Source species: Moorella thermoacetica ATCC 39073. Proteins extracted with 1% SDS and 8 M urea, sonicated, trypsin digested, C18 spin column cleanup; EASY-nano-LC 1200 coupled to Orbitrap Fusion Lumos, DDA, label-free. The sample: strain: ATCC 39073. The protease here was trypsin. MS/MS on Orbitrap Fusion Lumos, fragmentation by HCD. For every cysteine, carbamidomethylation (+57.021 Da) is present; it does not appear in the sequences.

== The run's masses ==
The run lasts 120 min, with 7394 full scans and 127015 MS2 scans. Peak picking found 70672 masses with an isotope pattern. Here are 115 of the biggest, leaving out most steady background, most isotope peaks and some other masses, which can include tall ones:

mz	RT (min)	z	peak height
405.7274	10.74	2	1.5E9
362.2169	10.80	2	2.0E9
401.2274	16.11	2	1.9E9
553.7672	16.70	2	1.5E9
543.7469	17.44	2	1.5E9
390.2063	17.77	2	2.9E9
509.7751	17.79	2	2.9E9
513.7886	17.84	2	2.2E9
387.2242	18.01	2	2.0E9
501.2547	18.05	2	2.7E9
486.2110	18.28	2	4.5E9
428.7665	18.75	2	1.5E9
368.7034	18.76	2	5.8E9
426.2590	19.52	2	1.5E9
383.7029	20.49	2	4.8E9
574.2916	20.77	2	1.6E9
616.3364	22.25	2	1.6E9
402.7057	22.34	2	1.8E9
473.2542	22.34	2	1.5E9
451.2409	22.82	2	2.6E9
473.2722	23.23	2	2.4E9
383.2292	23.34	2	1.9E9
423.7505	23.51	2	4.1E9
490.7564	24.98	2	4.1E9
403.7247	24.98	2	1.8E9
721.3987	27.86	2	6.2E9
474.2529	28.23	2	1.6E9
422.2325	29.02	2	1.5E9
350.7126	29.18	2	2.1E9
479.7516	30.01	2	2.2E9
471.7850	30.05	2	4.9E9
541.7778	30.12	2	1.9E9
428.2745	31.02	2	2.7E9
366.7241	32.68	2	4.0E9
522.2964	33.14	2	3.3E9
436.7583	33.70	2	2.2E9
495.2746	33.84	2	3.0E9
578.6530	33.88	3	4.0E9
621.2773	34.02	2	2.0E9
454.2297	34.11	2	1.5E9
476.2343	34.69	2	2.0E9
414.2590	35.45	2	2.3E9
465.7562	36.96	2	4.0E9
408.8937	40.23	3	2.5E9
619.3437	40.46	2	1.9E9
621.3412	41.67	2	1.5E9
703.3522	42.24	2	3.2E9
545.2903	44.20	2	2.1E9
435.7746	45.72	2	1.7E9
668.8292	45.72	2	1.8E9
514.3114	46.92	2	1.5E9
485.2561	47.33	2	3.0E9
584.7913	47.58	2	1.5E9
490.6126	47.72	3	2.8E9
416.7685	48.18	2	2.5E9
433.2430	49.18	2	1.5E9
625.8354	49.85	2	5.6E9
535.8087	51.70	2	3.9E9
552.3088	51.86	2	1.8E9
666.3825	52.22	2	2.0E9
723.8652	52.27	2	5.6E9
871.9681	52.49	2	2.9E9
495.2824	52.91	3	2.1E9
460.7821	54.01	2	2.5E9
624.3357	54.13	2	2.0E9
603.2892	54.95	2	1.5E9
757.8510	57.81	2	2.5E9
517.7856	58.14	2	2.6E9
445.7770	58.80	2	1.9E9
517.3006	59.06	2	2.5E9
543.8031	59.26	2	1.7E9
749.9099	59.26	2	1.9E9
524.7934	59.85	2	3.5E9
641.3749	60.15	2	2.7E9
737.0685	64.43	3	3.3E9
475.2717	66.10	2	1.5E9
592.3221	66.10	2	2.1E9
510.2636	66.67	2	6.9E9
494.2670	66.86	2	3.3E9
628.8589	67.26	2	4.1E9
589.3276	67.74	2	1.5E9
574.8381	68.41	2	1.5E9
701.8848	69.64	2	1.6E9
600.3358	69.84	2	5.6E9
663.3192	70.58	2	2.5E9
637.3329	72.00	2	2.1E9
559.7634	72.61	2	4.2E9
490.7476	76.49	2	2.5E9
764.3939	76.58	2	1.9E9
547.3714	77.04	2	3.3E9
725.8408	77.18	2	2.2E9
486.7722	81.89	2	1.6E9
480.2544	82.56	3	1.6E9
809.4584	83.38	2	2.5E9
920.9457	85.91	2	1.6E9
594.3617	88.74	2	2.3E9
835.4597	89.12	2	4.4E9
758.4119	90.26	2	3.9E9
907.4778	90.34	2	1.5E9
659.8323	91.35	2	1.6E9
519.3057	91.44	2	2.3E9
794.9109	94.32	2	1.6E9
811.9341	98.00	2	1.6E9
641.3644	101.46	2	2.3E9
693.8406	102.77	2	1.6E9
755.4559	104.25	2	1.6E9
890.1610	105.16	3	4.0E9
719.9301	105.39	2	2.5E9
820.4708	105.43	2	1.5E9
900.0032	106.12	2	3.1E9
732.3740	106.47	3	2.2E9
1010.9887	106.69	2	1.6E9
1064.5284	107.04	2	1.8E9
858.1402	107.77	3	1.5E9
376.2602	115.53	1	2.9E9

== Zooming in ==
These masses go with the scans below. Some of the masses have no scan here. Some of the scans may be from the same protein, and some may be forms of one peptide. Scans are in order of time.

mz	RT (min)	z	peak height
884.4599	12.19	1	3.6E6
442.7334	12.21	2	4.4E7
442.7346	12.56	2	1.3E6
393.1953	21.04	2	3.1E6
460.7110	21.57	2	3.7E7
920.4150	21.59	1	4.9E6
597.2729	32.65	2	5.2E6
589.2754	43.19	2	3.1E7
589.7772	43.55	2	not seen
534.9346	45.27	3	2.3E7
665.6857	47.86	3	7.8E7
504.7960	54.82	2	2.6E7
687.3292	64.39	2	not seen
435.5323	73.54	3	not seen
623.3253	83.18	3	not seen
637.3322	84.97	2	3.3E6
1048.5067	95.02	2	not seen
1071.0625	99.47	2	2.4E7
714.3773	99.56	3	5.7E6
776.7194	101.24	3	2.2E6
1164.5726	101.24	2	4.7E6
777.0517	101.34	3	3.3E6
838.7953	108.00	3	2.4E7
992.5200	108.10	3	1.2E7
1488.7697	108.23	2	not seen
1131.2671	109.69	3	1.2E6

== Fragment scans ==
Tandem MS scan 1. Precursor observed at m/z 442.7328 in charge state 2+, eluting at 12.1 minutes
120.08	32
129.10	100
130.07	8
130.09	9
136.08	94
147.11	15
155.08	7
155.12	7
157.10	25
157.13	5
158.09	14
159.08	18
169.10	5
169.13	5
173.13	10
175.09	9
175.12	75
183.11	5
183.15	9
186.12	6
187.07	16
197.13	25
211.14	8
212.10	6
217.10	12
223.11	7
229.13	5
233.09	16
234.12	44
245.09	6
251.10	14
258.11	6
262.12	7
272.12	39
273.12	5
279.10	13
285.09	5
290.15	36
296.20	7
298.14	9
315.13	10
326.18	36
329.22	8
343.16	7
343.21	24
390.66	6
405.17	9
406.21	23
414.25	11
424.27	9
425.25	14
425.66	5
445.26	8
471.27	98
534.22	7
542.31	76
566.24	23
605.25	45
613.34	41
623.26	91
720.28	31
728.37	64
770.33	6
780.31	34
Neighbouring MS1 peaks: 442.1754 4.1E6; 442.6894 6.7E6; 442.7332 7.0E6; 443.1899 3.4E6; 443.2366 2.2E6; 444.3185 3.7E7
Explained peaks: 175.12 [y1], 343.21 [y3], 414.25 [y4], 471.27 [y5], 542.31 [y6], 613.34 [y7], 728.37 [y8], 157.10 [b2], 272.12 [b3], 343.16 [b4], 158.09 [y1-NH3], 229.13 [y2-NH3], 326.18 [y3-NH3], 129.10 [a2], 159.08 [DA-CO internal], 169.10 [AP internal], 187.07 [DA internal], 258.11 [DAA internal], 315.13 [DAAG internal]
ID: GVDAAGAPAR, 0.99
Source protein: Hydroxyethylthiazole kinase (thiM, Q2RGX6)
Another precursor seems to contribute: YDAEDDR (2+), giving 279.10 [b2], 290.15 [y2], 405.17 [y3], 534.22 [y4], 605.25 [y5], 720.28 [y6]

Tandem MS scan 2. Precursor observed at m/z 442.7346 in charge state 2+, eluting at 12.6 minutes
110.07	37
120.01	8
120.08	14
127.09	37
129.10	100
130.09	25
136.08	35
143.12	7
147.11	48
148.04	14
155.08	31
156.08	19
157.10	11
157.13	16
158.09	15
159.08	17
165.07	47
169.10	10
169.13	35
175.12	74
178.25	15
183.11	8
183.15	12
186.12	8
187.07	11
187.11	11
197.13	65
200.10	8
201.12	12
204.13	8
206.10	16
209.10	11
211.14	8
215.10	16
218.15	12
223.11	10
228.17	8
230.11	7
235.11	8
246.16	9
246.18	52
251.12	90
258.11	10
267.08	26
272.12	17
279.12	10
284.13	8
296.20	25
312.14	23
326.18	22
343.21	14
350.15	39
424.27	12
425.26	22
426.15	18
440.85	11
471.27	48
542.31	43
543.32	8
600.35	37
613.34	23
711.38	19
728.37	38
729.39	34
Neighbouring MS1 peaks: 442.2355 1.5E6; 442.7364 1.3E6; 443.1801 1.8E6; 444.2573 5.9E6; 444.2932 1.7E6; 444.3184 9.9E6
Same precursor as scan 1 and at about the same time. Shared peaks include scan 1's b2, b3, y1, y3, y5, y6, y7 and y8.
Explained peaks: 175.12 [y1], 246.16 [y2], 343.21 [y3], 471.27 [y5], 542.31 [y6], 613.34 [y7], 728.37 [y8], 157.10 [b2], 272.12 [b3], 158.09 [y1-NH3], 326.18 [y3-NH3], 129.10 [a2], 200.10 [AAG internal], 258.11 [DAA internal]
ID: GVDAAGAPAR, 0.99
Source protein: Hydroxyethylthiazole kinase (thiM, Q2RGX6)

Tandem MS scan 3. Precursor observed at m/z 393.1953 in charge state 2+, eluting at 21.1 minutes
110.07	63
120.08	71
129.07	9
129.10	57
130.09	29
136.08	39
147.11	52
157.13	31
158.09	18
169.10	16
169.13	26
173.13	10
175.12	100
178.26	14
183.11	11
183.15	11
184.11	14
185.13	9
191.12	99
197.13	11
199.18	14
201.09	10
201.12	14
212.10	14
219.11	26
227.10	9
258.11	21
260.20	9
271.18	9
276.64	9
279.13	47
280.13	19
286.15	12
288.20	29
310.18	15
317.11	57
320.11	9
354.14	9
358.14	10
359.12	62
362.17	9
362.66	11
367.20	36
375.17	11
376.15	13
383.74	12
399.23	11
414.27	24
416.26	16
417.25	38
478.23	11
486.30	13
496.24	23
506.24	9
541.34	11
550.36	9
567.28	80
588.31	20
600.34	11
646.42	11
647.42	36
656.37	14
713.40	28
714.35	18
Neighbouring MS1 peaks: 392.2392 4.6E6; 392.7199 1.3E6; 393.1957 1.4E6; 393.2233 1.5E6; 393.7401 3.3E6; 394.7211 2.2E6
Explained peaks: 147.11 [y1], 496.24 [y4], 567.28 [y5], 714.35 [y6], 219.11 [b2], 129.10 [y1-H2O], 130.09 [y1-NH3], 478.23 [y4-H2O], 191.12 [a2], 120.08 [F immonium], 136.08 [Y immonium]
ID: AFAYEGK, 0.90; AFAEYGK, 0.05
Source protein: Uncharacterized protein (Maut_02314, A0AAC9HIS9, Neomoorella thermoacetica)

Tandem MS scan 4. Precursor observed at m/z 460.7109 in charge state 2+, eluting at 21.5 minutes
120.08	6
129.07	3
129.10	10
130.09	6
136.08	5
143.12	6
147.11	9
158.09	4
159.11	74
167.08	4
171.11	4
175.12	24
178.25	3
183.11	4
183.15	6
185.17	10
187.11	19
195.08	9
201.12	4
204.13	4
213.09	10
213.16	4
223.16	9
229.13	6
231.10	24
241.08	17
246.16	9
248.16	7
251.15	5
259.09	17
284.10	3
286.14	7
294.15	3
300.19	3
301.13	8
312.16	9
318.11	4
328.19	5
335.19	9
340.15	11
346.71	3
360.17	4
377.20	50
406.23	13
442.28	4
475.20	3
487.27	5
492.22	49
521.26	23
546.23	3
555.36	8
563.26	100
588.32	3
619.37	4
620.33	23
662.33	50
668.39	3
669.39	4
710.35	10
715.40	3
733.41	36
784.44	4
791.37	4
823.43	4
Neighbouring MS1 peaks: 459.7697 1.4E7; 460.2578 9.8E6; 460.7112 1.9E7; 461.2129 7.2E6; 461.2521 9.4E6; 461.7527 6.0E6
Explained peaks: 175.12 [y1], 246.16 [y2], 377.20 [y3], 492.22 [y4], 563.26 [y5], 662.33 [y6], 791.37 [y7], 259.09 [b2], 158.09 [y1-NH3], 229.13 [y2-NH3], 360.17 [y3-NH3], 475.20 [y4-NH3], 546.23 [y5-NH3], 241.08 [b2-H2O], 340.15 [b3-H2O], 231.10 [a2], 143.12 [VA-CO internal], 171.11 [VA internal], 286.14 [VAD internal], 318.11 [ADM internal]
ID: EEVADMAR, 0.99
Source protein: Hydroxyethylthiazole kinase (thiM, Q2RGX6)

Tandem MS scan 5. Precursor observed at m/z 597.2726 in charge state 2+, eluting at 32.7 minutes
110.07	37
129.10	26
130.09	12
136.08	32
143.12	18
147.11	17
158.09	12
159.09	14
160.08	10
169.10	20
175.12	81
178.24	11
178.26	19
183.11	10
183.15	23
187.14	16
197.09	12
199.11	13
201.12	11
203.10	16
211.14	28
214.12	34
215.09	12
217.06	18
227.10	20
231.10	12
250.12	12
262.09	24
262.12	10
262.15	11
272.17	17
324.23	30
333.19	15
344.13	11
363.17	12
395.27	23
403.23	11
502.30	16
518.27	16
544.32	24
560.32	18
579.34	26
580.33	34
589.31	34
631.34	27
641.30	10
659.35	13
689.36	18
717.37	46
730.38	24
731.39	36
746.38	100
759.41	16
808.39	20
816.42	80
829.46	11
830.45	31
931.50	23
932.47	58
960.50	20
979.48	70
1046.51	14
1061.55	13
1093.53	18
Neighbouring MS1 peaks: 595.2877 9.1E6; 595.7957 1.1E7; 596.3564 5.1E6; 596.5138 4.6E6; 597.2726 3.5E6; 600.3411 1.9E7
Explained peaks: 175.12 [y1], 262.15 [y2], 333.19 [y3], 560.32 [y5], 689.36 [y6], 746.38 [y7], 932.47 [y8], 1046.51 [y9], 262.09 [b2], 158.09 [y1-NH3], 159.09 [W immonium]
ID: M(+15.99)NWGEQVASR, 0.99
Source protein: Hydroxyethylthiazole kinase (thiM, Q2RGX6)
Another precursor seems to contribute: VNYGQEVVER (2+), giving 214.12 [b2], 403.23 [y3], 502.30 [y4], 631.34 [y5], 759.41 [y6], 816.42 [y7], 979.48 [y8], 1093.53 [y9]

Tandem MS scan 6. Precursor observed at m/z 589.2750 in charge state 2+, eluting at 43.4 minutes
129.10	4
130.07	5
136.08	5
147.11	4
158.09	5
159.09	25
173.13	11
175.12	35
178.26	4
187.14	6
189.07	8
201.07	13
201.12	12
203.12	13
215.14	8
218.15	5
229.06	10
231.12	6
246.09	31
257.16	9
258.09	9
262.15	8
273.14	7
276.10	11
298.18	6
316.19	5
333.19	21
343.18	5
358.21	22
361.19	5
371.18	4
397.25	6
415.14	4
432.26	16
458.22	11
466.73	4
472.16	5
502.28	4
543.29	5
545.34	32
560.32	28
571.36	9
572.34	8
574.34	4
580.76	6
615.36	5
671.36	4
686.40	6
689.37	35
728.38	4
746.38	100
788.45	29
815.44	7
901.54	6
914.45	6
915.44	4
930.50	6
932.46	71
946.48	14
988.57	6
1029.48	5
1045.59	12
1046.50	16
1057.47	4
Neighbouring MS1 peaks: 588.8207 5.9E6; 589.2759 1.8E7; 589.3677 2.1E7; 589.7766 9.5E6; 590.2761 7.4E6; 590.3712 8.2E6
Against scan 5, this peptide measures about 16.00 Da lighter. The peaks in common include that scan's y1, y2, y3, y5, y7, y8 and y9. Moved by the same mass: scan 5's b2 to 246.09.
Explained peaks: 175.12 [y1], 262.15 [y2], 333.19 [y3], 432.26 [y4], 560.32 [y5], 746.38 [y7], 932.46 [y8], 466.73 [y8^2], 1046.50 [y9], 246.09 [b2], 158.09 [y1-NH3], 543.29 [y5-NH3], 728.38 [y7-H2O], 914.45 [y8-H2O], 915.44 [y8-NH3], 458.22 [y8-NH3^2], 1029.48 [y9-NH3], 229.06 [b2-NH3], 415.14 [b3-NH3], 472.16 [b4-NH3], 580.76 [parent-NH3^2], 159.09 [W immonium]
ID: MNWGEQVASR, 0.99
Source protein: Hydroxyethylthiazole kinase (thiM, Q2RGX6)
Another precursor seems to contribute: MGSIVEQTIAK (2+), giving 147.11 [y1], 189.07 [b2], 218.15 [y2], 276.10 [b3], 788.45 [y7], 901.54 [y8], 988.57 [y9], 1045.59 [y10]

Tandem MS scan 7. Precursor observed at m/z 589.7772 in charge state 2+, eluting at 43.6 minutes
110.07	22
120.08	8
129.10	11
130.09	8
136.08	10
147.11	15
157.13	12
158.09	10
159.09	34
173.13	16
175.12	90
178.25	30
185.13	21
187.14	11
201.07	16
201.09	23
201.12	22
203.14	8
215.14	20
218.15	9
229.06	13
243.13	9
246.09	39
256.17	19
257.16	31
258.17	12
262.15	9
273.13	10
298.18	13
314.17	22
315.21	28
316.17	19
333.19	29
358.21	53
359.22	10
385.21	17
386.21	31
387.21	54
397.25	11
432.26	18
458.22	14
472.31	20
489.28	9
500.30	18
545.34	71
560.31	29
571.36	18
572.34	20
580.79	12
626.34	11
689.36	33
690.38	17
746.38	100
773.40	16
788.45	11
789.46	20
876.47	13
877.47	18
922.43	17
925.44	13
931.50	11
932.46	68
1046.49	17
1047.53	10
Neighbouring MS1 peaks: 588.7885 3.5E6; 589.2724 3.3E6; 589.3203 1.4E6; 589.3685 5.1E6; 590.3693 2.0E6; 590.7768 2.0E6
Explained peaks: 175.12 [y1], 262.15 [y2], 333.19 [y3], 432.26 [y4], 560.31 [y5], 689.36 [y6], 746.38 [y7], 932.46 [y8], 1046.49 [y9], 246.09 [b2], 158.09 [y1-NH3], 458.22 [y8-NH3^2], 229.06 [b2-NH3], 159.09 [W immonium]
ID: MNWGEQVASR isolated at M+1, 0.99
Source protein: Hydroxyethylthiazole kinase (thiM, Q2RGX6)

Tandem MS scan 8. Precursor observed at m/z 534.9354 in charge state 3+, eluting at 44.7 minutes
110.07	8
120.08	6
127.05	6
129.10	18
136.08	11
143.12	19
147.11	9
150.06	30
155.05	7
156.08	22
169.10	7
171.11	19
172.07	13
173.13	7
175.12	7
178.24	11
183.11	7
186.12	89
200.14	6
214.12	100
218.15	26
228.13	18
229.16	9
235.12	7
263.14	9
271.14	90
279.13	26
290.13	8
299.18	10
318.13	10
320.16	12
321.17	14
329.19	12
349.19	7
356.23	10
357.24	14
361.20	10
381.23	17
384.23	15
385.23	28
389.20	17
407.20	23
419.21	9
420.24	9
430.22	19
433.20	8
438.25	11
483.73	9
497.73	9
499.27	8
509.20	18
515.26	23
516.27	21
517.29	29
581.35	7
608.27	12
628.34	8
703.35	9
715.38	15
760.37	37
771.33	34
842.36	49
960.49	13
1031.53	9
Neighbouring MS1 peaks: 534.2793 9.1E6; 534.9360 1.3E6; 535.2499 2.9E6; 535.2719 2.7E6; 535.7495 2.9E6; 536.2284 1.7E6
Explained peaks: 147.11 [y1], 499.27 [y5], 703.35 [y7], 760.37 [y8], 960.49 [y10], 1031.53 [y11], 516.27 [y11^2], 172.07 [b2], 129.10 [y1-H2O], 155.05 [b2-NH3], 110.07 [H immonium], 120.08 [F immonium]
ID: GNASEIASIGGFGGHTK, 0.90
Source protein: Hydroxyethylthiazole kinase (thiM, Q2RGX6)

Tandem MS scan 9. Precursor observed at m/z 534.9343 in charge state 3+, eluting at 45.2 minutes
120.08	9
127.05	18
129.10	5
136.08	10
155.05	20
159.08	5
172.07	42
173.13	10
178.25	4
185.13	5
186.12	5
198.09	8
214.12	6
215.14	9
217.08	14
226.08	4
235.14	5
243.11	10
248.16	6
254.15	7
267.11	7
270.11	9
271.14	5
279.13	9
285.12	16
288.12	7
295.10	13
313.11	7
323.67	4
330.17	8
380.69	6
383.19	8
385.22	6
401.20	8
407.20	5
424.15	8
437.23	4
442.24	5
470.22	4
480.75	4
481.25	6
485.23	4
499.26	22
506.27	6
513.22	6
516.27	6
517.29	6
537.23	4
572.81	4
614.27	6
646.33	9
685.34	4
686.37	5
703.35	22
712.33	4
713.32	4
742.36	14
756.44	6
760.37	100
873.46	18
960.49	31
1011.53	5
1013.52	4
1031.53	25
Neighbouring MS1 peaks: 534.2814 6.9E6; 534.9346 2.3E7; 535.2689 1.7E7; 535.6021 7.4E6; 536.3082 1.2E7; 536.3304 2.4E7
The same precursor as scan 8 and at about the same time. Shared peaks include scan 8's b2, y5, y7, y8, y10, y11 and y11^2.
Explained peaks: 248.16 [y2], 385.22 [y3], 442.24 [y4], 499.26 [y5], 646.33 [y6], 323.67 [y6^2], 703.35 [y7], 760.37 [y8], 380.69 [y8^2], 873.46 [y9], 437.23 [y9^2], 960.49 [y10], 480.75 [y10^2], 1031.53 [y11], 516.27 [y11^2], 572.81 [y12^2], 172.07 [b2], 243.11 [b3], 129.10 [y1-H2O], 481.25 [y5-H2O], 685.34 [y7-H2O], 742.36 [y8-H2O], 1013.52 [y11-H2O], 155.05 [b2-NH3], 226.08 [b3-NH3], 313.11 [b4-NH3], 712.33 [b8-H2O], 159.08 [AS internal], 185.13 [IA internal], 217.08 [SE internal], 270.11 [ASE-H2O internal], 288.12 [ASE internal], 401.20 [ASEI internal], 120.08 [F immonium]
ID: GNASEIASIGGFGGHTK, 0.99
Source protein: Hydroxyethylthiazole kinase (thiM, Q2RGX6)

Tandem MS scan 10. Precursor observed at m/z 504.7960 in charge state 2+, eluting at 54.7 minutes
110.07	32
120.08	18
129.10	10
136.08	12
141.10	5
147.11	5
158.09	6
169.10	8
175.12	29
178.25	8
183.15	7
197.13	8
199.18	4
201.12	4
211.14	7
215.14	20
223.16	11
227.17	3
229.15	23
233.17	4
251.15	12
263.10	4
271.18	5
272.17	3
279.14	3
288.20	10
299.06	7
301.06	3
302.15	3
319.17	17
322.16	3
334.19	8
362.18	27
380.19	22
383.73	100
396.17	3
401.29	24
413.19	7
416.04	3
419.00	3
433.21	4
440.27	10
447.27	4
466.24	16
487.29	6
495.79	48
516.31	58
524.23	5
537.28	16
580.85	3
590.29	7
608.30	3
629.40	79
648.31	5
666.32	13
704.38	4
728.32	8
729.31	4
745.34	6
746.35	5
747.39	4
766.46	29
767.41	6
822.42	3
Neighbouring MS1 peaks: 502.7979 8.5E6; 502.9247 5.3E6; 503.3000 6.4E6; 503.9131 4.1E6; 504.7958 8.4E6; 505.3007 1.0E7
Explained peaks: 175.12 [y1], 288.20 [y2], 401.29 [y3], 516.31 [y4], 629.40 [y5], 766.46 [y6], 383.73 [y6^2], 440.27 [y7^2], 380.19 [b3], 608.30 [b5], 158.09 [y1-NH3], 271.18 [y2-NH3], 362.18 [b3-H2O], 590.29 [b5-H2O], 215.14 [a2], 495.79 [parent-H2O^2], 199.18 [IL-CO internal], 223.16 [LH-CO internal], 227.17 [IL internal], 251.15 [LH internal], 110.07 [H immonium]
ID: ELHIDILR, 0.99
Source protein: Hydroxyethylthiazole kinase (thiM, Q2RGX6)
Another precursor seems to contribute: QFHQFGVEAFGSR (3+), giving 319.17 [y3], 413.19 [b3], 466.24 [y4], 537.28 [y5], 666.32 [y6], 745.34 [b6]

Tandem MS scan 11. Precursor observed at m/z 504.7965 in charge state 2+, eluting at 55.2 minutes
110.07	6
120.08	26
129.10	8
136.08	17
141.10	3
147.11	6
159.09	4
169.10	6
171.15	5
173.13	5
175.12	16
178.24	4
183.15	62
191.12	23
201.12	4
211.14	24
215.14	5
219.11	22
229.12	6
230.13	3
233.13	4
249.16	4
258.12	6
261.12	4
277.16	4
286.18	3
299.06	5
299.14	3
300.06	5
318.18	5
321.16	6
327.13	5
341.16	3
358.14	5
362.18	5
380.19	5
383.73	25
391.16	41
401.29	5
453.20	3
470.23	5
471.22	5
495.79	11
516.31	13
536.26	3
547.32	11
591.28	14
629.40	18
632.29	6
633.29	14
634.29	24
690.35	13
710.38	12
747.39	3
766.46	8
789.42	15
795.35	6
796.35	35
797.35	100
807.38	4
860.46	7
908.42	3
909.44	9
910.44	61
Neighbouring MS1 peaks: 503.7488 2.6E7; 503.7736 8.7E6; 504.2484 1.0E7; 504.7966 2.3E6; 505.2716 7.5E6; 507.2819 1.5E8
Same precursor as scan 10. The peaks in common include that scan's b3, y1, y3, y4, y5, y6 and y6^2.
Explained peaks: 175.12 [y1], 401.29 [y3], 516.31 [y4], 629.40 [y5], 766.46 [y6], 383.73 [y6^2], 380.19 [b3], 362.18 [b3-H2O], 215.14 [a2], 495.79 [parent-H2O^2], 110.07 [H immonium]
ID: ELHIDILR, 0.90
Source protein: Hydroxyethylthiazole kinase (thiM, Q2RGX6)

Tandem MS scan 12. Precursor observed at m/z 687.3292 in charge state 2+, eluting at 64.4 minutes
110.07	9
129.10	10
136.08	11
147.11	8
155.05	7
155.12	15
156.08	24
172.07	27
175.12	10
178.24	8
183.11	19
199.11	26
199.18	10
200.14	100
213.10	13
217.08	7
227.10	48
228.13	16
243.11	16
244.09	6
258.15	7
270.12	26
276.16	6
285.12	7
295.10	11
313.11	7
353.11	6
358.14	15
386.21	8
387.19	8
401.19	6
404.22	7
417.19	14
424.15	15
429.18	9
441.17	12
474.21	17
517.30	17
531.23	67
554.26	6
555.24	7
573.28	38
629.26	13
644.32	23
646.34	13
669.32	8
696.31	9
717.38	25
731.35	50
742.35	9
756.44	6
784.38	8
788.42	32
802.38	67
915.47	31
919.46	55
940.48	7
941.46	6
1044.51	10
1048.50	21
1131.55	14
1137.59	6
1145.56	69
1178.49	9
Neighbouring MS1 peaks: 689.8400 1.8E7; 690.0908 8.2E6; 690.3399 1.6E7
Compared with scan 9, this peptide measures about 229.14 Da lighter. Recurring here: that scan's b2 and b3. Moved by the same mass: scan 9's y3 to 156.08 (y1 here), y4 to 213.10 (y2 here), y5 to 270.12 (y3 here), y6 to 417.19 (y4 here), y7 to 474.21 (y5 here).
Explained peaks: 156.08 [y1], 213.10 [y2], 270.12 [y3], 417.19 [y4], 474.21 [y5], 531.23 [y6], 644.32 [y7], 731.35 [y8], 802.38 [y9], 915.47 [y10], 1044.51 [y11], 1131.55 [y12], 172.07 [b2], 243.11 [b3], 784.38 [y9-H2O], 155.05 [b2-NH3], 313.11 [b4-NH3], 441.17 [b5-H2O], 554.26 [b6-H2O], 555.24 [b6-NH3], 228.13 [IGG internal], 258.15 [SIG internal], 110.07 [H immonium]
ID: GNASEIASIGGFGGH, 0.99
Source protein: Hydroxyethylthiazole kinase (thiM, Q2RGX6)

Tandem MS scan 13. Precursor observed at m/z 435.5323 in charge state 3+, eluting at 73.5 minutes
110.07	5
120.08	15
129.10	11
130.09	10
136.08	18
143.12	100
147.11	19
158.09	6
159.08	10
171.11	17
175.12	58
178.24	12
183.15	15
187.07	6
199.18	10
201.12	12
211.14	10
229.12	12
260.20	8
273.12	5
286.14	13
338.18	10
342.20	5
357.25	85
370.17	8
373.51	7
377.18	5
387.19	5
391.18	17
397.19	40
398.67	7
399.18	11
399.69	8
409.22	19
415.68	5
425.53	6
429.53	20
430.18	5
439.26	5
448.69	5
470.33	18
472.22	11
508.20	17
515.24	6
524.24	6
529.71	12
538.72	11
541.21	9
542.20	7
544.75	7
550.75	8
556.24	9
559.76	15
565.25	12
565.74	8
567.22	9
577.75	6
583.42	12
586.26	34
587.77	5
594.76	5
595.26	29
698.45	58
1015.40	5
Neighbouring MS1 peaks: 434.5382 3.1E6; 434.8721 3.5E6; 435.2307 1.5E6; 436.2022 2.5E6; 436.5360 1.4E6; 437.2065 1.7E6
Explained peaks: none made
ID: unknown
A peptide near this m/z would explain some peaks: GLDLLPIK (2+), giving 147.11 [y1], 171.11 [b2], 260.20 [y2], 286.14 [b3], 357.25 [y3], 470.33 [y4], 583.42 [y5], 698.45 [y6]

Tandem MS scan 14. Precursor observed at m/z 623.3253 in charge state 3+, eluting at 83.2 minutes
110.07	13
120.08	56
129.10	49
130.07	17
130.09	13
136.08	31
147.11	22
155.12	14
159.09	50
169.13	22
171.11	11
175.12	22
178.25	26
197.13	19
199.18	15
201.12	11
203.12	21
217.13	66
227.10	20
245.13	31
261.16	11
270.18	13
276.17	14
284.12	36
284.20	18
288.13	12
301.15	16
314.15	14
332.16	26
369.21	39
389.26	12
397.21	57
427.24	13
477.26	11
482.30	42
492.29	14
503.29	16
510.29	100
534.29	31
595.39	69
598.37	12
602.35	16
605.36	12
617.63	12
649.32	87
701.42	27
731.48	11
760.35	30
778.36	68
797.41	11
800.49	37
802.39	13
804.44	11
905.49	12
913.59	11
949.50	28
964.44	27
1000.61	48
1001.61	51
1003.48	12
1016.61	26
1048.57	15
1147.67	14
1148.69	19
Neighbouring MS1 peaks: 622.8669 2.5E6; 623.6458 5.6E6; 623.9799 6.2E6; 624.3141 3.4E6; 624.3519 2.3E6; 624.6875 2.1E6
Explained peaks: none made
ID: no confident match
A peptide near this m/z would explain some peaks: FKLPNGFTWEDGSGSVK (3+), giving 147.11 [y1], 276.17 [b2], 389.26 [b3], 477.26 [y5], 534.29 [y6], 649.32 [y7], 778.36 [y8], 804.44 [b7], 905.49 [b8], 964.44 [y9]

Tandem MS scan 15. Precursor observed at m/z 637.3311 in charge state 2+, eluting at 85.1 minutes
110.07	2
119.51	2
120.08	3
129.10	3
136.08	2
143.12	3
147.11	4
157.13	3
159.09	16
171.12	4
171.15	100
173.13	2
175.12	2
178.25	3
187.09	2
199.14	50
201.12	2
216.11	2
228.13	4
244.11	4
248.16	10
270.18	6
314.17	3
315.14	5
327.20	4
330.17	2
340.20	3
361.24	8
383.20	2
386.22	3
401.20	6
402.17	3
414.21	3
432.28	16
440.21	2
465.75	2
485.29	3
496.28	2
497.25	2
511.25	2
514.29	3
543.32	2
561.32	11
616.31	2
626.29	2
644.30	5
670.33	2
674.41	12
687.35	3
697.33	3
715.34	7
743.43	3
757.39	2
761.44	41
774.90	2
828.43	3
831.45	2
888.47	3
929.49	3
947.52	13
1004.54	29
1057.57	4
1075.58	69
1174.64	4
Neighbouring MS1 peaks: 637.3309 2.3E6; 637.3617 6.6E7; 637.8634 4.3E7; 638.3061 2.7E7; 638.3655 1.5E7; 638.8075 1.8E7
Explained peaks: 147.11 [y1], 248.16 [y2], 314.17 [b3], 401.20 [b4], 514.29 [b5], 129.10 [y1-H2O], 383.20 [b4-H2O], 496.28 [b5-H2O], 757.39 [b8-H2O], 110.07 [H immonium], 120.08 [F immonium]
ID: EIASIGGFGGHTK, 0.55; other, 0.45
Source protein: Hydroxyethylthiazole kinase (thiM, Q2RGX6), if the peptide is right

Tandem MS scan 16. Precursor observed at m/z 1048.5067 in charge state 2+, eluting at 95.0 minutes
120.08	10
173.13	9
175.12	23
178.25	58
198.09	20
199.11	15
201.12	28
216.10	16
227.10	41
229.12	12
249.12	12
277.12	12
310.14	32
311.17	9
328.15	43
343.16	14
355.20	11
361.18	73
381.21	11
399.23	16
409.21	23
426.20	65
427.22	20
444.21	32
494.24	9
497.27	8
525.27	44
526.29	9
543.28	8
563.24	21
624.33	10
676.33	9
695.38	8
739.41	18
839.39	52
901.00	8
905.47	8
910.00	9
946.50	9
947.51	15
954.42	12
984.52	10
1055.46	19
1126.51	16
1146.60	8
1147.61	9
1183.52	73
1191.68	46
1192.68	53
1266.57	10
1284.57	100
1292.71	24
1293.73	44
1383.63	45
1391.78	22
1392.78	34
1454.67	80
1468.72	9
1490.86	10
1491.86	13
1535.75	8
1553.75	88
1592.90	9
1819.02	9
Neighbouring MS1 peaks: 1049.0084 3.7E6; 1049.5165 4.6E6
Explained peaks: 175.12 [y1], 361.18 [y3], 563.24 [y5], 676.33 [y6], 839.39 [y7], 954.42 [y8], 1055.46 [y9], 1126.51 [y10], 1183.52 [y11], 1284.57 [y12], 1383.63 [y13], 1454.67 [y14], 1553.75 [y15], 229.12 [b2], 343.16 [b3], 444.21 [b4], 543.28 [b5], 1266.57 [y12-H2O], 1535.75 [y15-H2O], 426.20 [b4-H2O], 525.27 [b5-H2O], 624.33 [b6-H2O], 695.38 [b7-H2O], 201.12 [a2], 198.09 [NT-H2O internal], 216.10 [NT internal]
ID: DLNTVVAVTGATDYISDGER, 0.90
Source protein: Hydroxyethylthiazole kinase (thiM, Q2RGX6)

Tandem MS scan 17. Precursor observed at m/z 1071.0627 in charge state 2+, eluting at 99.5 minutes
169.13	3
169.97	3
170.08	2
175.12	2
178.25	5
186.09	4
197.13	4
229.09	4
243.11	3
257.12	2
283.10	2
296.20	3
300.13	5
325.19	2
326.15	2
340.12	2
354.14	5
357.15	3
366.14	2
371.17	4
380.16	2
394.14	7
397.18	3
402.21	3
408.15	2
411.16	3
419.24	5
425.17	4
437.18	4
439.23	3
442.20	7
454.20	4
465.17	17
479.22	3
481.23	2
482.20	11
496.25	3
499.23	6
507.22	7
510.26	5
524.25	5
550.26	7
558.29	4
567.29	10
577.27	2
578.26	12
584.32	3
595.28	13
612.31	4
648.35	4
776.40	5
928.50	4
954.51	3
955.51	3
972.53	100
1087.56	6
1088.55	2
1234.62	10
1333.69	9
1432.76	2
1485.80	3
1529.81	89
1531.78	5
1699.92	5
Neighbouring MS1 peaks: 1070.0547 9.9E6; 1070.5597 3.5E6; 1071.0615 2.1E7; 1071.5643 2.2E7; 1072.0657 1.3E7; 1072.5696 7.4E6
Explained peaks: 175.12 [y1], 419.24 [y3], 648.35 [y6], 776.40 [y8], 972.53 [y10], 1087.56 [y11], 1234.62 [y12], 1333.69 [y13], 1432.76 [y14], 1529.81 [y15], 1699.92 [y17], 257.12 [b3], 371.17 [b4], 442.20 [b5], 499.23 [b6], 612.31 [b7], 402.21 [y3-NH3], 954.51 [y10-H2O], 955.51 [y10-NH3], 354.14 [b4-NH3], 482.20 [b6-NH3], 595.28 [b7-NH3], 584.32 [a7], 169.13 [PV-CO internal], 186.09 [AN internal], 197.13 [PV internal], 229.09 [NN internal], 243.11 [NAG internal], 296.20 [PVV internal], 300.13 [ANN internal], 325.19 [PVGA internal], 357.15 [NNAG internal], 558.29 [PVVFD internal]
ID: AANNAGIPVVFDPVGAGATPFR, 0.99
Source protein: Hydroxyethylthiazole kinase (thiM, Q2RGX6)

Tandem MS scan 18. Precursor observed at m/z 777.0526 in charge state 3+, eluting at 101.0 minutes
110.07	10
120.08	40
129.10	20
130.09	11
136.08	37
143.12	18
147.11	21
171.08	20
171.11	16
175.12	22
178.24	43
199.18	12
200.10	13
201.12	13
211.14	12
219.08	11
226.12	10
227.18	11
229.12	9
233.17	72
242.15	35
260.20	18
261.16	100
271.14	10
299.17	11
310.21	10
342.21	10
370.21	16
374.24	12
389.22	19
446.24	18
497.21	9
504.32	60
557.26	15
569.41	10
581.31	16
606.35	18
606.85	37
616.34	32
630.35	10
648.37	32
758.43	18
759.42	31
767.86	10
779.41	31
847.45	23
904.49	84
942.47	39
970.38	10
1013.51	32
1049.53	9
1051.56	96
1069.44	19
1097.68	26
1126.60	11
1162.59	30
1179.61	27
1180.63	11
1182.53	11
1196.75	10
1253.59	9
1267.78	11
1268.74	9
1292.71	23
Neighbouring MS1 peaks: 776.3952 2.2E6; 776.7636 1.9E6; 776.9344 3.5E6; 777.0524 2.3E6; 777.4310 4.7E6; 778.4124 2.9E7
Explained peaks: 175.12 [y1], 446.24 [y4], 616.34 [y6], 779.41 [y7], 942.47 [y8], 1013.51 [y9], 1126.60 [y10], 171.11 [b2], 1179.61 [y11-H2O], 143.12 [a2], 136.08 [Y immonium]
ID: AVEEDGVTASTAALAYYGLAAER isolated at M+1, 0.90
Source protein: Hydroxyethylthiazole kinase (thiM, Q2RGX6)

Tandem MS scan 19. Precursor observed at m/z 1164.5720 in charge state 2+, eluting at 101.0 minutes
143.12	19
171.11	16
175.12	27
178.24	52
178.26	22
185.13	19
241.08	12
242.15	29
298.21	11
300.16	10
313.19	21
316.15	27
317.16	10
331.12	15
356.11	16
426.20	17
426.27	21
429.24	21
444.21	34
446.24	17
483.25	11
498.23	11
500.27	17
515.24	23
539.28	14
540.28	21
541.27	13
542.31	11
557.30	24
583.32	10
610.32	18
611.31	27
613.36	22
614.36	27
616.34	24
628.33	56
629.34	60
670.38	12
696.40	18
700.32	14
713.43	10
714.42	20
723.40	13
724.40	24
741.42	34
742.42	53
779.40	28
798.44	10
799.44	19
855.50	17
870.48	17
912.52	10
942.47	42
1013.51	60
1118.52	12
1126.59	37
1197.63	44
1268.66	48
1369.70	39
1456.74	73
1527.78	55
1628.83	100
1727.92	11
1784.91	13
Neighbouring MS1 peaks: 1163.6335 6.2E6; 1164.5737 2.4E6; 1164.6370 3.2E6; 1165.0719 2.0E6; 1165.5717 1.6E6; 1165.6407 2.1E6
Explained peaks: 175.12 [y1], 446.24 [y4], 616.34 [y6], 779.40 [y7], 942.47 [y8], 1013.51 [y9], 1126.59 [y10], 1197.63 [y11], 1268.66 [y12], 1369.70 [y13], 1456.74 [y14], 1527.78 [y15], 1628.83 [y16], 1727.92 [y17], 1784.91 [y18], 171.11 [b2], 300.16 [b3], 700.32 [b7], 143.12 [a2], 185.13 [AL internal], 242.15 [GLA internal], 313.19 [GLAA internal]
ID: AVEEDGVTASTAALAYYGLAAER, 0.99
Source protein: Hydroxyethylthiazole kinase (thiM, Q2RGX6)

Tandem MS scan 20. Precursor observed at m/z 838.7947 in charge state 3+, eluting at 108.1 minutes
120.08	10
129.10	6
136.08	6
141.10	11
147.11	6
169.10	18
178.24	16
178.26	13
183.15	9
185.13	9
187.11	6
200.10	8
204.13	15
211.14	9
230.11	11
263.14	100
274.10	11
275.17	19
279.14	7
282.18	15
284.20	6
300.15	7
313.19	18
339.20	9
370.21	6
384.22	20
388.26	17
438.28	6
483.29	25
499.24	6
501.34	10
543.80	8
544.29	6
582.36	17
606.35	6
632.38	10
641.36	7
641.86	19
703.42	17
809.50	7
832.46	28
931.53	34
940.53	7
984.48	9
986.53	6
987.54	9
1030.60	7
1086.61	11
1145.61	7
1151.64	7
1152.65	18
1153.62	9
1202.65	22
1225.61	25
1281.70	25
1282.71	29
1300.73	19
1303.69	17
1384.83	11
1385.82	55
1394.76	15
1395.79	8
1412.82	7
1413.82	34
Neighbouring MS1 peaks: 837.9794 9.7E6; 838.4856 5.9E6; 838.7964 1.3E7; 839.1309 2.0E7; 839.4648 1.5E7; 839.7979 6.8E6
Explained peaks: 147.11 [y1], 204.13 [y2], 275.17 [y3], 388.26 [y4], 501.34 [y5], 632.38 [y6], 703.42 [y7], 832.46 [y8], 931.53 [y9], 1030.60 [y10], 1202.65 [y12], 1303.69 [y13], 185.13 [b2], 313.19 [b3], 384.22 [b4], 483.29 [b5], 582.36 [b6], 809.50 [b8], 940.53 [b9], 129.10 [y1-H2O], 187.11 [y2-NH3], 274.10 [TGD internal], 300.15 [VEA internal], 370.21 [AQAV internal]
ID: LAQAVVLNMGTLTGDVVEAMLLAGK, 0.99
Source protein: Hydroxyethylthiazole kinase (thiM, Q2RGX6)

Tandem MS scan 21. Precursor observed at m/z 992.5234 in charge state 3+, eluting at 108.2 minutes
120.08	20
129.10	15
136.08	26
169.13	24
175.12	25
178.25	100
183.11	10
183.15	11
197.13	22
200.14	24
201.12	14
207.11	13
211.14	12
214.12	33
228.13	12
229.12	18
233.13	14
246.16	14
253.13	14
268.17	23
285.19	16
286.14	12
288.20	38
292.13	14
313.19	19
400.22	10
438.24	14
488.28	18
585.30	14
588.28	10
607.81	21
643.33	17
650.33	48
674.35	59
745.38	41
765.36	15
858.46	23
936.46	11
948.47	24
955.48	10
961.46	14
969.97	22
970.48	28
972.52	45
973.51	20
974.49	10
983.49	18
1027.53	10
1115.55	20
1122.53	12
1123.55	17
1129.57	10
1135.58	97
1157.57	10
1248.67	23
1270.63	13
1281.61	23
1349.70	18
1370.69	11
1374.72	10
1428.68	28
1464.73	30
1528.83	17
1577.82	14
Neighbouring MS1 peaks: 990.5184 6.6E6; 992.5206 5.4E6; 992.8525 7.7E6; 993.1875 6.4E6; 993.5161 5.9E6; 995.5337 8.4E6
Explained peaks: 175.12 [y1], 246.16 [y2], 488.28 [y4], 674.35 [y6], 745.38 [y7], 858.46 [y8], 972.52 [y9], 1135.58 [y10], 1248.67 [y11], 1349.70 [y12], 1464.73 [y13], 1577.82 [y14], 214.12 [b3], 313.19 [b4], 400.22 [b5], 585.30 [b7], 1115.55 [b12], 955.48 [y9-NH3], 970.48 [b11-NH3], 285.19 [a4], 200.14 [QV-CO internal], 201.12 [LD-CO internal], 228.13 [QV internal], 229.12 [LD internal], 120.08 [F immonium], 136.08 [Y immonium]
ID: AAAVSQGPASFQVALLDTLYNLAGEELAR, 0.99
Source protein: Hydroxyethylthiazole kinase (thiM, Q2RGX6)

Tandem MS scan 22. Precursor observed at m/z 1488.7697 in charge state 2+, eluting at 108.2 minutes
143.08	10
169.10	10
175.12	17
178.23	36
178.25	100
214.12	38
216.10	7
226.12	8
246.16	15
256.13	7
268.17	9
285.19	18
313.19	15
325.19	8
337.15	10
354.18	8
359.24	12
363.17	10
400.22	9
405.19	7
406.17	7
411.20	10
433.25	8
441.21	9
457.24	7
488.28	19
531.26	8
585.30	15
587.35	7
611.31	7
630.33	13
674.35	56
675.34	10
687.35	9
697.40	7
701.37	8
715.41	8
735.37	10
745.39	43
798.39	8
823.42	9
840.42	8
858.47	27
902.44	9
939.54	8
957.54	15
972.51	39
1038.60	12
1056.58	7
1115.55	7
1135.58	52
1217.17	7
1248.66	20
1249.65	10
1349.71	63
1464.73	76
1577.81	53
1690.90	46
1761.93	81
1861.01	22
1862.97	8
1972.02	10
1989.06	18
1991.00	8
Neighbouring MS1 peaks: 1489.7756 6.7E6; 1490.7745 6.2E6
Explained peaks: 175.12 [y1], 246.16 [y2], 359.24 [y3], 488.28 [y4], 674.35 [y6], 745.39 [y7], 858.47 [y8], 972.51 [y9], 1135.58 [y10], 1248.66 [y11], 1349.71 [y12], 1464.73 [y13], 1577.81 [y14], 1690.90 [y15], 1761.93 [y16], 1861.01 [y17], 1989.06 [y18], 143.08 [b2], 214.12 [b3], 313.19 [b4], 400.22 [b5], 585.30 [b7], 840.42 [b10], 1115.55 [b12], 735.37 [b9-H2O], 285.19 [a4], 169.10 [PA internal], 216.10 [SQ internal], 226.12 [GPA internal], 256.13 [PAS internal], 354.18 [QGPA internal], 363.17 [SFQ internal], 531.26 [PASFQ internal]
ID: AAAVSQGPASFQVALLDTLYNLAGEELAR isolated at M+1, 0.90
Source protein: Hydroxyethylthiazole kinase (thiM, Q2RGX6)

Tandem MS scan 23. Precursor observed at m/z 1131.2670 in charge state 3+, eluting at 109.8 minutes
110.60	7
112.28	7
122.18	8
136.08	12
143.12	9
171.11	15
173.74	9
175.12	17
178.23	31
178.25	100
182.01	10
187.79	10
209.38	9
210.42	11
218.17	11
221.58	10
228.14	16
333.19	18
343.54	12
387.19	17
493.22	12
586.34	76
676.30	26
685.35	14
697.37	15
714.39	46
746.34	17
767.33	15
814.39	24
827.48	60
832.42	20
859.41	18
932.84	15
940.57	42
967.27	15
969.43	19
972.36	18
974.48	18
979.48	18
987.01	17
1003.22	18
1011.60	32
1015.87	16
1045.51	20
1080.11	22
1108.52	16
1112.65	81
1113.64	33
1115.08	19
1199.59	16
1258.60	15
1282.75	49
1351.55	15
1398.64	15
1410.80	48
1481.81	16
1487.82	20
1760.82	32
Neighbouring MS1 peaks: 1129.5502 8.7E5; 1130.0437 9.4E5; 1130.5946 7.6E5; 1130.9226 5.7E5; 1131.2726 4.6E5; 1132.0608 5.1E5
Explained peaks: none made
ID: unassigned

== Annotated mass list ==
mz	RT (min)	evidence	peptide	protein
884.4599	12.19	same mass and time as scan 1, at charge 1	GVDAAGAPAR	thiM
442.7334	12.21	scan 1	GVDAAGAPAR	thiM
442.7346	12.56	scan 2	GVDAAGAPAR	thiM
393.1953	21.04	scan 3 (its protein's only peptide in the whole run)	AFAYEGK	Uncharacterized protein (A0AAC9HIS9) (rests on one peptide)
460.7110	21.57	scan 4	EEVADMAR	thiM
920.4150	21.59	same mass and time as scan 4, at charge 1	EEVADMAR	thiM
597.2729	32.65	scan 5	M(+15.99)NWGEQVASR	thiM
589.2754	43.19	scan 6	MNWGEQVASR	thiM
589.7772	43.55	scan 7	MNWGEQVASR isolated at M+1	thiM
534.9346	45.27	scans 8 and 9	GNASEIASIGGFGGHTK	thiM
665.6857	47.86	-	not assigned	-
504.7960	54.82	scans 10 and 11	ELHIDILR	thiM
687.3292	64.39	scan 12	GNASEIASIGGFGGH	thiM
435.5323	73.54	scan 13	not assigned	-
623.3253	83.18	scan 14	not assigned	-
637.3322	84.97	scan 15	EIASIGGFGGHTK (uncertain)	thiM, if the peptide is right
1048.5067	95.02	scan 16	DLNTVVAVTGATDYISDGER	thiM
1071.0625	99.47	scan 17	AANNAGIPVVFDPVGAGATPFR	thiM
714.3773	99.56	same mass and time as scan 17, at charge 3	AANNAGIPVVFDPVGAGATPFR	thiM
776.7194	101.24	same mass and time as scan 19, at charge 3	AVEEDGVTASTAALAYYGLAAER	thiM
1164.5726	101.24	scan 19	AVEEDGVTASTAALAYYGLAAER	thiM
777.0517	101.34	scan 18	AVEEDGVTASTAALAYYGLAAER isolated at M+1	thiM
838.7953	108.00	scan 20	LAQAVVLNMGTLTGDVVEAMLLAGK	thiM
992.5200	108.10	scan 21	AAAVSQGPASFQVALLDTLYNLAGEELAR	thiM
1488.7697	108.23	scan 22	AAAVSQGPASFQVALLDTLYNLAGEELAR isolated at M+1	thiM
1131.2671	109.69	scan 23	not assigned	-

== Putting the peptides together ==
- Scans 1, 2, 4, 5, 6, 7, 8, 9, 10, 11, 12, 16, 17, 18, 19, 20, 21 and 22: 11 peptides of Hydroxyethylthiazole kinase (thiM, Q2RGX6). These scans cover residues 1-10, 51-105, 115-149, 160-179 and 209-260 of its 267 residues. Scan 15 may belong here too.